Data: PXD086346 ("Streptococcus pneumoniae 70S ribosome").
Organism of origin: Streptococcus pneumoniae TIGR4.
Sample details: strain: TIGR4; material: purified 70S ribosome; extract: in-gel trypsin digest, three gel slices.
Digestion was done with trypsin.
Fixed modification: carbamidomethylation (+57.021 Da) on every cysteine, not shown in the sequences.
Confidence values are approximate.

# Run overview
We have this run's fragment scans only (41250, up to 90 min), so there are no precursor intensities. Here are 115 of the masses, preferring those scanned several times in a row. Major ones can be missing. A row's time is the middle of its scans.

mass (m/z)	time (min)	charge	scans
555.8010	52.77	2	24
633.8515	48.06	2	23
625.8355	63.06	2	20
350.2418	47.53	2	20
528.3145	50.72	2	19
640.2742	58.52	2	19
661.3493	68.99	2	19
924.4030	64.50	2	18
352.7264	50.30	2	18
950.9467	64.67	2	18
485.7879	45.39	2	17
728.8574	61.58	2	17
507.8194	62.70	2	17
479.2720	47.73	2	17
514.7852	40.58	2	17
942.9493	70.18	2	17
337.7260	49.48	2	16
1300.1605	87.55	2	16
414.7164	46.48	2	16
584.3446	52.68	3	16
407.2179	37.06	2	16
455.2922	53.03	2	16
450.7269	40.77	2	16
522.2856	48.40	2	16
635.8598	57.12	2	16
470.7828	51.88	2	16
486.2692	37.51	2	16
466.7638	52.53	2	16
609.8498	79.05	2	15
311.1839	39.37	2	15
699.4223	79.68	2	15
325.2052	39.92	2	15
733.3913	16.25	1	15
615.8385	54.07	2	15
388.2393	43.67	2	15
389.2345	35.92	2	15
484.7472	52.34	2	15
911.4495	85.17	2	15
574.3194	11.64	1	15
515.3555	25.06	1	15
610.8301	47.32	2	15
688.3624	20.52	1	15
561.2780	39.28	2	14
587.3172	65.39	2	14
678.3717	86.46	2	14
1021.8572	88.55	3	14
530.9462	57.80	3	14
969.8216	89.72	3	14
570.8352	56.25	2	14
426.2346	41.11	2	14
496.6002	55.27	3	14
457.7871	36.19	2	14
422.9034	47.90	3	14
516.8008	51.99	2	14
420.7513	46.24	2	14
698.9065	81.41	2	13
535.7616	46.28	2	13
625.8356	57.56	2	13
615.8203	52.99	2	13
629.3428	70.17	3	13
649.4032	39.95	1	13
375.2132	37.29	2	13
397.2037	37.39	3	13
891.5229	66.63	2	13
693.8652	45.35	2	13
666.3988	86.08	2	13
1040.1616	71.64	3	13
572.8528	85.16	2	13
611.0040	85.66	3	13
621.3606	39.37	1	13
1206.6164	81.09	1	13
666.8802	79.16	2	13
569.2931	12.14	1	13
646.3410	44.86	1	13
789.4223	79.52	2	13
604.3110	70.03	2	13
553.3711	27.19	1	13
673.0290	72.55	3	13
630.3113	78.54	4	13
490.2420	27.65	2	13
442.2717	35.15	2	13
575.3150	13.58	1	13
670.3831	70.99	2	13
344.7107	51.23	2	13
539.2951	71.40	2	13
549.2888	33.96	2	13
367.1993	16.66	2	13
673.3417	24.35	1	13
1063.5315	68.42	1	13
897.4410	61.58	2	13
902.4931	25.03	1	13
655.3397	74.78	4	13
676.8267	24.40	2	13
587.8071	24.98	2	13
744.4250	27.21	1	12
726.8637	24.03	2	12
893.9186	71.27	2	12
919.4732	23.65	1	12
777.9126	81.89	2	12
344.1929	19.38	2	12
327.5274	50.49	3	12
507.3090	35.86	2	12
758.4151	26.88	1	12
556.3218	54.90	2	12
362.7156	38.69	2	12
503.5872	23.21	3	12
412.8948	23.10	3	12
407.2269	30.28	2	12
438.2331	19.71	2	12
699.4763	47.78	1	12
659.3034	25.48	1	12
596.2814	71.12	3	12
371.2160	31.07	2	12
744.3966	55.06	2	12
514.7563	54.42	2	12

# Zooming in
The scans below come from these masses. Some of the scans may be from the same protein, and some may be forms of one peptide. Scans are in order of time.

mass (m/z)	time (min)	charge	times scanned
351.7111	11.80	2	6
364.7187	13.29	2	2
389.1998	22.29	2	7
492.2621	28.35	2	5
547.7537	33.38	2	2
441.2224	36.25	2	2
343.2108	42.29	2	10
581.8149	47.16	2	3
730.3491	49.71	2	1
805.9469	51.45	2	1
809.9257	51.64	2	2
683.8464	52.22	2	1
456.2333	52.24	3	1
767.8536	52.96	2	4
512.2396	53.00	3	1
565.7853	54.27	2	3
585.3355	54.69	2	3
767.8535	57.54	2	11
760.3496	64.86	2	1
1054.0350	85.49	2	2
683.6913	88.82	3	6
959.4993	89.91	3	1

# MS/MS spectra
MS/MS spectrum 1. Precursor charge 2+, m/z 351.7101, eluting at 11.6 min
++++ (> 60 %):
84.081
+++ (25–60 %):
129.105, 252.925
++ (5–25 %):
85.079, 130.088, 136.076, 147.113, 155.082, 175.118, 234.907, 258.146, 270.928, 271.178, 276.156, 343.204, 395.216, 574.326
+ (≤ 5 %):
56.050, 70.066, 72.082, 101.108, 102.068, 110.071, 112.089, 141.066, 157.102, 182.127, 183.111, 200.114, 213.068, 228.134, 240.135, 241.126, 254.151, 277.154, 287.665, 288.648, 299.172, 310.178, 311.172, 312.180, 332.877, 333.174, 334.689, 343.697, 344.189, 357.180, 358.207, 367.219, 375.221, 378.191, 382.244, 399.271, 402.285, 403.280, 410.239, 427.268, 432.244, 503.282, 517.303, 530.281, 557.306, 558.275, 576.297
Peptide matches:
  KAAGVEK: 99%
From: Large ribosomal subunit protein uL11 (rplK, Q97RZ6)
Annotation: 84.081 is imm K-NH3, 574.326 is y6, 130.088 is y1-NH3, 147.113 is y1, 343.204 is precursor-NH3^2, 258.146 is y2-H2O, 276.156 is y2, 271.178 is b3, 183.111 is b2-NH3, 503.282 is y5, 101.108 is a1, 72.082 is imm V, 311.172 is b4-NH3, 299.172 is int(AAGV), 228.134 is int(AGV), 432.244 is y4, 410.239 is b5-NH3, 427.268 is b5, 399.271 is a5, 357.180 is int(AGVE), 375.221 is y3, 182.127 is b2-H2O, 287.665 is y6^2, 254.151 is b3-NH3

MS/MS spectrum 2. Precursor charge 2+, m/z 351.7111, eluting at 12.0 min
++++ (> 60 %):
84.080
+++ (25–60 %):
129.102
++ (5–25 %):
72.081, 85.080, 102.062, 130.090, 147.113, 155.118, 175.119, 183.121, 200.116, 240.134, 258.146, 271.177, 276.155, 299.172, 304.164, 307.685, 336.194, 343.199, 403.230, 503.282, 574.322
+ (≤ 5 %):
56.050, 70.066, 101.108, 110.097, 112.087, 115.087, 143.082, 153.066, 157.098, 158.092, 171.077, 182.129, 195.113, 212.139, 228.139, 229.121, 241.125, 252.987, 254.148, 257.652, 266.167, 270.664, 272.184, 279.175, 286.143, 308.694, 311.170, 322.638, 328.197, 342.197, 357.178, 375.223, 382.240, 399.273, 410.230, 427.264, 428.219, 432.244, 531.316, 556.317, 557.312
Same precursor as scan 1 and at about the same time. Shared peaks include that scan's b3, b5, y1, y2, y3, y4, y5 and y6.
Peptide matches:
  KAAGVEK: 99%
From: Large ribosomal subunit protein uL11 (rplK, Q97RZ6)
Annotation: 84.080 is imm K-NH3, 129.102 is y1-H2O, 147.113 is y1, 574.322 is y6, 276.155 is y2, 258.146 is y2-H2O, 271.177 is b3, 343.199 is precursor-NH3^2, 299.172 is int(AAGV), 503.282 is y5, 72.081 is imm V, 432.244 is y4, 311.170 is b4-NH3, 101.108 is a1, 357.178 is int(AGVE), 427.264 is b5, 375.223 is y3, 399.273 is a5, 254.148 is b3-NH3, 556.317 is b6, 328.197 is b4, 182.129 is b2-H2O

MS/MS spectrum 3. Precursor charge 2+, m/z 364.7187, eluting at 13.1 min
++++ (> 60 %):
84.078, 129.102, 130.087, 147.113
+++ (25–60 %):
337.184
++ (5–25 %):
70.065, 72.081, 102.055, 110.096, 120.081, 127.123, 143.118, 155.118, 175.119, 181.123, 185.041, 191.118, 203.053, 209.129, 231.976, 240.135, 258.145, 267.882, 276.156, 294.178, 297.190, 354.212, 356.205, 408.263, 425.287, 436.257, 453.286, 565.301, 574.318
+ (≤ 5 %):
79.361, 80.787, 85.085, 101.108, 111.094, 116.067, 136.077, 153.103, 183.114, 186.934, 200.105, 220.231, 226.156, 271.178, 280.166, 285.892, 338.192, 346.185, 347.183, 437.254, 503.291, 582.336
Relative to scan 2, the neutral mass is about 26.02 Da heavier. Recurring here: that scan's y1, y2, y5 and y6. Shifted by that mass: that scan's b3 to 297.190, b4 to 354.212, b5 to 453.286, b6 to 582.336.
Peptide matches:
  [+26.0157]-KAAGVEK: 90%
From: Large ribosomal subunit protein uL11 (rplK, Q97RZ6)
Annotation: 129.102 is y1-H2O, 130.087 is y1-NH3, 147.113 is y1, 337.184 is b4-NH3, 102.055 is imm E, 258.145 is y2-H2O, 356.205 is precursor-NH3^2, 155.118 is b1, 72.081 is imm V, 127.123 is a1, 436.257 is b5-NH3, 354.212 is b4, 453.286 is b5, 425.287 is a5, 276.156 is y2, 209.129 is b2-NH3, 297.190 is b3, 574.318 is y6, 565.301 is b6-NH3, 503.291 is y5, 280.166 is b3-NH3, 226.156 is b2, 101.108 is imm K, 582.336 is b6, 200.105 is int(AAG)

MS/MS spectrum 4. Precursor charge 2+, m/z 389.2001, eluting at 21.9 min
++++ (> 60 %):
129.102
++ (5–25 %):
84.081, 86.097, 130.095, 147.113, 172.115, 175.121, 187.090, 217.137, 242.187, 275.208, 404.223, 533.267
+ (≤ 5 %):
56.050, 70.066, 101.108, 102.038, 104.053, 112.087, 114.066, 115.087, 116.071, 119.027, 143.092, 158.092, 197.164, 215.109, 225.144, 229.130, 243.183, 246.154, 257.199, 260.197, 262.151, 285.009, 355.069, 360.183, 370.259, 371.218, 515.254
Peptide matches:
  MIEGTAR: 98%
From: Large ribosomal subunit protein uL11 (rplK, Q97RZ6)
Annotation: 175.121 is y1, 217.137 is a2, 86.097 is imm L/I, 533.267 is y5, 404.223 is y4, 229.130 is y2-NH3, 158.092 is y1-NH3, 104.053 is imm M, 246.154 is y2, 515.254 is y5-H2O, 112.087 is imm R-NH3

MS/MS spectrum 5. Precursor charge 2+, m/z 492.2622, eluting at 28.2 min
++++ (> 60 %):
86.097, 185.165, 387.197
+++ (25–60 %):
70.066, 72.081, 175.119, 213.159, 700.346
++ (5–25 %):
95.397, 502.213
Peptide matches:
  VIAPTDPDR: 90%
From: DNA-directed RNA polymerase subunit beta (rpoB, Q97NQ7)
Annotation: 185.165 is a2, 387.197 is y3, 86.097 is imm L/I, 213.159 is b2, 175.119 is y1, 70.066 is imm P, 72.081 is imm V

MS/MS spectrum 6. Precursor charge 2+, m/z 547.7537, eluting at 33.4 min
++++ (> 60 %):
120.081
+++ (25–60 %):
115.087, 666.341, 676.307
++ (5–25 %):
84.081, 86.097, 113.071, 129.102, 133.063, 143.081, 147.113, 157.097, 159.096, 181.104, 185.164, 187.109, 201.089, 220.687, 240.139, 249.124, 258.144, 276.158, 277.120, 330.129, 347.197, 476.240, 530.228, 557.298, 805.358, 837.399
Peptide matches:
  AAFEAEEAEK: 99%
From: DNA-directed RNA polymerase subunit beta (rpoB, Q97NQ7)
Annotation: 120.081 is imm F, 676.307 is y6, 115.087 is a2, 249.124 is int(FE-CO), 147.113 is y1, 143.081 is b2, 129.102 is y1-H2O, 277.120 is int(FE), 805.358 is y7, 201.089 is int(EA), 258.144 is y2-H2O, 347.197 is y3, 330.129 is int(EAE), 276.158 is y2, 476.240 is y4, 84.081 is imm K-NH3

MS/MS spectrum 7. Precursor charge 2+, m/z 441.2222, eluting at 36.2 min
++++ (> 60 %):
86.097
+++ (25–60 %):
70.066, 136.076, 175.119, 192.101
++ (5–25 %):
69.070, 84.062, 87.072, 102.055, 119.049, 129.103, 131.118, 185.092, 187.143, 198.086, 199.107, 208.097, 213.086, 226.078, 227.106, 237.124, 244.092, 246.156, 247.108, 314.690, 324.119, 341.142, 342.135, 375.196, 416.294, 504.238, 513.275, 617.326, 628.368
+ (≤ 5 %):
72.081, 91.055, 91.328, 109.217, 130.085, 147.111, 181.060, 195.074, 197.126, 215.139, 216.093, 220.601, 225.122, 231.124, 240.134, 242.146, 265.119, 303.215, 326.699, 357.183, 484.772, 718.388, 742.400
Peptide matches:
  YTLEEAR: 98%
From: DNA-directed RNA polymerase subunit beta (rpoB, Q97NQ7)
Annotation: 86.097 is imm L/I, 136.076 is imm Y, 175.119 is y1, 237.124 is a2, 246.156 is y2, 617.326 is y5, 504.238 is y4, 187.143 is int(TL-CO), 375.196 is y3, 102.055 is imm E, 247.108 is b2-H2O, 265.119 is b2, 215.139 is int(TL), 197.126 is int(TL-H2O), 357.183 is y3-H2O

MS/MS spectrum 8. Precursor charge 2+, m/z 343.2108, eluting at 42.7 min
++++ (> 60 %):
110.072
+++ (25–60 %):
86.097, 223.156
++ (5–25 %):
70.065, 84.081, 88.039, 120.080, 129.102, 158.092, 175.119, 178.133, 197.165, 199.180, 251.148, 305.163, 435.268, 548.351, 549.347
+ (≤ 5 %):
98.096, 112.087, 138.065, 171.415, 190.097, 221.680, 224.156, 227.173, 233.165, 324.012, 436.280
Peptide matches: unidentified

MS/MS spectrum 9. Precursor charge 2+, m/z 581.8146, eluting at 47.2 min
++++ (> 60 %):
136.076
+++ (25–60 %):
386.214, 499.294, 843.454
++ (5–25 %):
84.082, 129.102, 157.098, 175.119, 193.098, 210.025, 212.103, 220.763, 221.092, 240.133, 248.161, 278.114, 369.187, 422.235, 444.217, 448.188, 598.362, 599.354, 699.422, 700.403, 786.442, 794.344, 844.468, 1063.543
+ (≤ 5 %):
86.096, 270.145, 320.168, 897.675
Peptide matches:
  VGYGSTVIPNR: 99%
From: DNA-directed RNA polymerase subunit beta (rpoB, Q97NQ7)
Annotation: 136.076 is imm Y, 386.214 is y3, 843.454 is y8, 499.294 is y4, 699.422 is y6, 369.187 is y3-NH3, 598.362 is y5, 129.102 is a2, 221.092 is int(GY), 193.098 is int(GY-CO), 786.442 is y7, 175.119 is y1, 1063.543 is y10, 278.114 is int(GYG), 157.098 is b2, 422.235 is y8^2, 212.103 is int(PN), 86.096 is imm L/I

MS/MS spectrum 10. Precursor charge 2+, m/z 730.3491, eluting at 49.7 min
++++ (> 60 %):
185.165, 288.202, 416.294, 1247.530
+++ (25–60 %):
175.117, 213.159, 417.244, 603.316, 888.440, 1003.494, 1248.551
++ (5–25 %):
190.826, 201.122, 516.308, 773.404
Peptide matches:
  VLDEDDQEVELR: 99%
From: DNA-directed RNA polymerase subunit beta (rpoB, Q97NQ7)
Annotation: 185.165 is a2, 288.202 is y2, 1247.530 is y10, 213.159 is b2, 175.117 is y1, 888.440 is y7, 417.244 is y3, 516.308 is y4, 773.404 is y6

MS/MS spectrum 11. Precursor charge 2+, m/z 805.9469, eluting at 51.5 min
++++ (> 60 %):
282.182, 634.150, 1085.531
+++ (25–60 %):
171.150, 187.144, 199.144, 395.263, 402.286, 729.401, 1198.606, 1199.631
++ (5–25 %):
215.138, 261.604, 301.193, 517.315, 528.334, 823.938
Peptide matches:
  VVTIIGNANPDDKVR: 90%
From: DNA-directed RNA polymerase subunit beta (rpoB, Q97NQ7)
Annotation: 1085.531 is y10, 282.182 is b3-H2O, 199.144 is b2, 171.150 is a2, 1198.606 is y11, 395.263 is b4-H2O, 187.144 is int(TI-CO), 402.286 is y3, 729.401 is y6, 215.138 is int(TI), 517.315 is y4

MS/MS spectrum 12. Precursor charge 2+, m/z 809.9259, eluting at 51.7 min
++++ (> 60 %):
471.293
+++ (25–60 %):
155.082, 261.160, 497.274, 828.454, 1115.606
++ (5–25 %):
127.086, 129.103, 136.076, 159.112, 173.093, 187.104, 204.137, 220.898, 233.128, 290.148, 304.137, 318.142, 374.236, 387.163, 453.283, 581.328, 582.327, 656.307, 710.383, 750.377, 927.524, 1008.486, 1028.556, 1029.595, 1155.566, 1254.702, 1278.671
Peptide matches:
  SVGPYSTVTQQPLGGK: 99%
From: DNA-directed RNA polymerase subunit beta (rpoB, Q97NQ7)
Annotation: 471.293 is y5, 828.454 is y8, 155.082 is int(GP), 261.160 is y3, 1115.606 is y11, 159.112 is a2, 582.327 is y6-NH3, 927.524 is y9, 127.086 is int(GP-CO), 1028.556 is y10, 136.076 is imm Y, 1278.671 is y12, 710.383 is y7-NH3, 318.142 is int(GPY), 374.236 is y4, 129.103 is y1-H2O, 204.137 is y2, 187.104 is b2

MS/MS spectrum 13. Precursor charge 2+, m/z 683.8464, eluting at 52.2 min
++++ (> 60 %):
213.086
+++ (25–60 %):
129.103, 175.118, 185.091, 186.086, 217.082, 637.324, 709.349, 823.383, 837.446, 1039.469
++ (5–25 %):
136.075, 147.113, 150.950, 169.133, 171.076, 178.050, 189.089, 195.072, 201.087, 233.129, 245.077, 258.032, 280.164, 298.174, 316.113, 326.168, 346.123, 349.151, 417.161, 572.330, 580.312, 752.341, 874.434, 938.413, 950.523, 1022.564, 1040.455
Peptide matches:
  TDEALKEIYER: 99%
From: DNA-directed RNA polymerase subunit beta (rpoB, Q97NQ7)
Annotation: 837.446 is y6, 217.082 is b2, 709.349 is y5, 175.118 is y1, 950.523 is y7, 346.123 is b3, 417.161 is b4, 580.312 is y4, 136.075 is imm Y, 316.113 is int(DEA), 189.089 is a2

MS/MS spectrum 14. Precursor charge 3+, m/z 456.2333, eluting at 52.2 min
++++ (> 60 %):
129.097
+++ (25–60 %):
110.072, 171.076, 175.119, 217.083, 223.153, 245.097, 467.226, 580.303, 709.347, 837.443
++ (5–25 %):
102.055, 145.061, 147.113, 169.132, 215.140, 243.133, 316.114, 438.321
The same neutral mass as scan 13, at another charge and at about the same time. Shared peaks include that scan's b2, y1, y4, y5 and y6.
Peptide matches:
  TDEALKEIYER: 99%
From: DNA-directed RNA polymerase subunit beta (rpoB, Q97NQ7)
Annotation: 709.347 is y5, 580.303 is y4, 217.083 is b2, 175.119 is y1, 467.226 is y3, 837.443 is y6, 102.055 is imm E, 316.114 is int(DEA)

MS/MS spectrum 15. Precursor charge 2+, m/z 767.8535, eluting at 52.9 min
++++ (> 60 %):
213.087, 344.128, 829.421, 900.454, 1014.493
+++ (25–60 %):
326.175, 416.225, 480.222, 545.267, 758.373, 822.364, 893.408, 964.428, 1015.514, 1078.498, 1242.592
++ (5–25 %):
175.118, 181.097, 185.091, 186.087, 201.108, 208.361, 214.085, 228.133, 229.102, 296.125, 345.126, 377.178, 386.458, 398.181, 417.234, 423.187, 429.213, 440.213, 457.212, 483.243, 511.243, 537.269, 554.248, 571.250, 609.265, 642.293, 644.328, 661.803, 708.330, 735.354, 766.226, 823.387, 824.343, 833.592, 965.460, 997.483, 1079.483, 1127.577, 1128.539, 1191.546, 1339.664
Peptide matches:
  MPDLNAANVESAM[+15.9949]R: 99%
From: Large ribosomal subunit protein uL11 (rplK, Q97RZ6)
Annotation: 344.128 is b3, 1014.493 is y10-CH4SO, 900.454 is y9-CH4SO, 758.373 is y7-CH4SO, 893.408 is y8, 1078.498 is y10, 545.267 is y5-CH4SO, 416.225 is y4-CH4SO, 480.222 is y4, 822.364 is y7, 609.265 is y5, 429.213 is a4, 229.102 is b2, 440.213 is int(PDLN), 1127.577 is y11-CH4SO, 175.118 is y1, 1339.664 is y13-CH4SO, 457.212 is b4, 201.108 is a2, 708.330 is y6, 571.250 is b5, 642.293 is b6

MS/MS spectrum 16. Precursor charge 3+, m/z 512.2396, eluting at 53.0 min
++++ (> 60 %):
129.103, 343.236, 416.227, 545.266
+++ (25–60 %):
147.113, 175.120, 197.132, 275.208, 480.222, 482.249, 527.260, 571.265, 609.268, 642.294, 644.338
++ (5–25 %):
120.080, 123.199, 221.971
The same neutral mass as scan 15, at another charge and at about the same time. Recurring here: that scan's b6, y1, y4 and y5.
Peptide matches:
  MPDLNAANVESAM[+15.9949]R: 90%
From: Large ribosomal subunit protein uL11 (rplK, Q97RZ6)
Annotation: 545.266 is y5-CH4SO, 416.227 is y4-CH4SO, 480.222 is y4, 175.120 is y1, 609.268 is y5, 642.294 is b6, 644.338 is y6-CH4SO, 571.265 is b5

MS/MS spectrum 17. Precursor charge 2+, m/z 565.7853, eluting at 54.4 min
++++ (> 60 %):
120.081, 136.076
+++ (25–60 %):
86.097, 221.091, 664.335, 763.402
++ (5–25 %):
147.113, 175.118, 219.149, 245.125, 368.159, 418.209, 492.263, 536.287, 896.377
Peptide matches:
  YGFVQTPYR: 99%
From: DNA-directed RNA polymerase subunit beta (rpoB, Q97NQ7)
Annotation: 120.081 is imm F, 136.076 is imm Y, 664.335 is y5, 763.402 is y6, 221.091 is b2, 536.287 is y4, 175.118 is y1, 368.159 is b3, 418.209 is y3-NH3

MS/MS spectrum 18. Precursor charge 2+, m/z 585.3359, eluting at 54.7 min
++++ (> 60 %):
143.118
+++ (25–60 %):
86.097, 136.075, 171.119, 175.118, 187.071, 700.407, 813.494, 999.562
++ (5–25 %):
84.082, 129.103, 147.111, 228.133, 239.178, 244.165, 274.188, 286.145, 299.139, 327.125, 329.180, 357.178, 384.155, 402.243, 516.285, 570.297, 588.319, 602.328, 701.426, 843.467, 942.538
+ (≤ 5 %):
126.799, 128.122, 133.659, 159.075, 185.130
Peptide matches:
  AVGELLANQVR: 99%
From: DNA-directed RNA polymerase subunit beta (rpoB, Q97NQ7)
Annotation: 143.118 is a2, 700.407 is y6, 999.562 is y9, 86.097 is imm L/I, 813.494 is y7, 175.118 is y1, 187.071 is int(GE), 516.285 is y4, 228.133 is b3, 357.178 is b4, 329.180 is a4, 274.188 is y2, 570.297 is y5-NH3, 402.243 is y3, 942.538 is y8, 185.130 is int(LA), 159.075 is int(GE-CO)

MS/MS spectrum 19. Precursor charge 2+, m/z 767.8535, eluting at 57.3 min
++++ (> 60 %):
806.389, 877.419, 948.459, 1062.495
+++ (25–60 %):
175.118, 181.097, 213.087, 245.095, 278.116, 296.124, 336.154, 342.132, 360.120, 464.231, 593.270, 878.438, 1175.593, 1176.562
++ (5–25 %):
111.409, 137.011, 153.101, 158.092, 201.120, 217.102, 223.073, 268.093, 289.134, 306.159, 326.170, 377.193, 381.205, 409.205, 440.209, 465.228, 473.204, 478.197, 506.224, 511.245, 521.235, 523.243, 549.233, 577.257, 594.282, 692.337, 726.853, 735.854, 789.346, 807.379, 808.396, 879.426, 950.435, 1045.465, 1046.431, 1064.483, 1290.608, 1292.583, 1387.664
Peptide matches:
  M[+15.9949]PDLNAANVESAMR: 99%
From: Large ribosomal subunit protein uL11 (rplK, Q97RZ6)
Annotation: 1062.495 is y10, 948.459 is y9, 877.419 is y8, 806.389 is y7, 181.097 is b2-CH4SO, 464.231 is y4, 1175.593 is y11, 245.095 is b2, 296.124 is b3-CH4SO, 878.438 is b9-CH4SO, 360.120 is b3, 593.270 is y5, 213.087 is int(PD), 175.118 is y1, 692.337 is y6, 473.204 is b4, 1290.608 is y12, 735.854 is precursor-CH4SO^2, 1045.465 is y10-NH3, 326.170 is int(PDL), 409.205 is b4-CH4SO, 158.092 is y1-NH3, 1387.664 is y13, 377.193 is y3, 217.102 is a2, 523.243 is y10-NH3^2, 306.159 is y2, 289.134 is y2-NH3, 789.346 is y7-NH3

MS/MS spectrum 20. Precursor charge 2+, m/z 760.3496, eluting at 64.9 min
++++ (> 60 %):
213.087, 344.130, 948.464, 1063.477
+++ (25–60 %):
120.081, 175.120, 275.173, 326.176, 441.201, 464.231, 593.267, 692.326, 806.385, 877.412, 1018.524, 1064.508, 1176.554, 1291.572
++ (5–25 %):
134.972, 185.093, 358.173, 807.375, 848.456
Against scan 15, the neutral mass is about 15.01 Da lighter. The peaks in common include scan 15's b3 and y1. Shifted by that mass: that scan's y10 to 1063.477.
Peptide matches:
  MPDLN[+0.9840]AANVESAMR: 99%
From: Large ribosomal subunit protein uL11 (rplK, Q97RZ6)
Annotation: 948.464 is y9, 213.087 is int(PD), 1063.477 is y10, 344.130 is b3, 877.412 is y8, 441.201 is int(PDLN[+0.9840]), 806.385 is y7, 175.120 is y1, 1176.554 is y11, 464.231 is y4, 1291.572 is y12, 593.267 is y5, 185.093 is int(PD-CO)

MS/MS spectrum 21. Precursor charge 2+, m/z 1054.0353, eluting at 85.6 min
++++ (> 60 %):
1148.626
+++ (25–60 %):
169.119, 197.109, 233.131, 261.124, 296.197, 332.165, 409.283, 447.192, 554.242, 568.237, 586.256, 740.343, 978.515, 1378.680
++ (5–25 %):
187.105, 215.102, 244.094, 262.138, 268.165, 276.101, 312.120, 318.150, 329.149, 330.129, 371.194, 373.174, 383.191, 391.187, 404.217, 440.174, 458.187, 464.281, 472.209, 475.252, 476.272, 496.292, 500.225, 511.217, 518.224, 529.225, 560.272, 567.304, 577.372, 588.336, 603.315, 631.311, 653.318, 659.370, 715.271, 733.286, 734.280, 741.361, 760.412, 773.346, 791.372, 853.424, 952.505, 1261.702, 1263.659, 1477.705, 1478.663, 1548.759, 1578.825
Peptide matches:
  [+42.0106]-TADQAGM[+15.9949]IIPVVISVYEDK: 75%
From: Large ribosomal subunit protein uL11 (rplK, Q97RZ6), if the peptide is right
Annotation: 1148.626 is y10, 740.343 is y6, 554.242 is y4, 586.256 is b6, 296.197 is int(PVV), 568.237 is b6-H2O, 409.283 is int(IPVV), 715.271 is b7-H2O, 529.225 is b5, 853.424 is y7, 511.217 is b5-H2O, 187.105 is a2, 733.286 is b7, 458.187 is b4, 262.138 is y2, 1261.702 is y11, 318.150 is int(GM[+15.9949]I), 952.505 is y8, 215.102 is b2, 440.174 is b4-H2O, 276.101 is int(AGM[+15.9949]), 391.187 is y3, 653.318 is y5, 312.120 is b3-H2O, 330.129 is b3, 373.174 is y3-H2O, 1578.825 is y14

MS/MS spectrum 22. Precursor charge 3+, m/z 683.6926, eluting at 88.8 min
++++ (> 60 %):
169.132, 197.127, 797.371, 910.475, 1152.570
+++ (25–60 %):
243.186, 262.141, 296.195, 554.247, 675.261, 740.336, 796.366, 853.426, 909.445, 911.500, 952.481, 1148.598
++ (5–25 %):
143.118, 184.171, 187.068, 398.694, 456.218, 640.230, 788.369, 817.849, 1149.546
Peptide matches:
  TADQAGMIIPVVISVYEDK: 90%
From: Large ribosomal subunit protein uL11 (rplK, Q97RZ6)
Annotation: 296.195 is int(PVV), 740.336 is y6, 554.247 is y4, 952.481 is y8, 1148.598 is y10, 853.426 is y7, 262.141 is y2, 675.261 is b7, 788.369 is b8

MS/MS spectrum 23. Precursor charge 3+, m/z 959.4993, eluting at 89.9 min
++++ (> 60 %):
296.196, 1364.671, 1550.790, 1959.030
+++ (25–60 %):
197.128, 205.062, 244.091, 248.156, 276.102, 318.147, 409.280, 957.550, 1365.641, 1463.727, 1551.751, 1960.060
Peptide matches:
  TADQAGM[+15.9949]IIPVVISVYEDKSFTFVTK isolated at M+1: 60%
From: Large ribosomal subunit protein uL11 (rplK, Q97RZ6), if the peptide is right
Annotation: 296.196 is int(PVV), 1959.030 is y17, 1364.671 is y11, 1550.790 is y13, 318.147 is int(GM[+15.9949]I), 276.102 is int(AGM[+15.9949]), 1463.727 is y12, 957.550 is y8, 409.280 is int(IPVV), 248.156 is y2

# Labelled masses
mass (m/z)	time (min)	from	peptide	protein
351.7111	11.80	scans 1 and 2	KAAGVEK	rplK
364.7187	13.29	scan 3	[+26.0157]-KAAGVEK	rplK
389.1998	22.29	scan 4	MIEGTAR	rplK
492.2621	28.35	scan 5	VIAPTDPDR	rpoB
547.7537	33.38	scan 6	AAFEAEEAEK	rpoB
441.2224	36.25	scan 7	YTLEEAR	rpoB
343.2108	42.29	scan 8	not assigned	-
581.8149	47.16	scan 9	VGYGSTVIPNR	rpoB
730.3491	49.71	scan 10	VLDEDDQEVELR	rpoB
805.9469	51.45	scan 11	VVTIIGNANPDDKVR	rpoB
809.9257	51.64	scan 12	SVGPYSTVTQQPLGGK	rpoB
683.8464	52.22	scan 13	TDEALKEIYER	rpoB
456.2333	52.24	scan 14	TDEALKEIYER	rpoB
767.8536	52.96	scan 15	MPDLNAANVESAM[+15.9949]R	rplK
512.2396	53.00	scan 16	MPDLNAANVESAM[+15.9949]R	rplK
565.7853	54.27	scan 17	YGFVQTPYR	rpoB
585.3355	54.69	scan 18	AVGELLANQVR	rpoB
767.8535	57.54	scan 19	M[+15.9949]PDLNAANVESAMR	rplK
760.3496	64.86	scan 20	MPDLN[+0.9840]AANVESAMR	rplK
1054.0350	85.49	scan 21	[+42.0106]-TADQAGM[+15.9949]IIPVVISVYEDK (uncertain)	rplK, if the peptide is right
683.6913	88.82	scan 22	TADQAGMIIPVVISVYEDK	rplK
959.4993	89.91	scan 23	TADQAGM[+15.9949]IIPVVISVYEDKSFTFVTK isolated at M+1 (uncertain)	rplK, if the peptide is right

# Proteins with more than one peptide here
- Scans 1, 2, 3, 4, 15, 16, 19, 20 and 22: 4 peptides of Large ribosomal subunit protein uL11 (rplK, Q97RZ6). These scans cover residues 46-64, 81-87 and 113-133 of its 141 residues. Scans 21 and 23 may belong here too.
- Scans 5, 6, 7, 9, 10, 11, 12, 13, 14, 17 and 18: 10 peptides of DNA-directed RNA polymerase subunit beta (rpoB, Q97NQ7). These scans cover residues 76-82, 156-166, 234-244, 355-378, 415-425, 544-552, 1048-1063, 1140-1151 and 1180-1189 of its 1203 residues.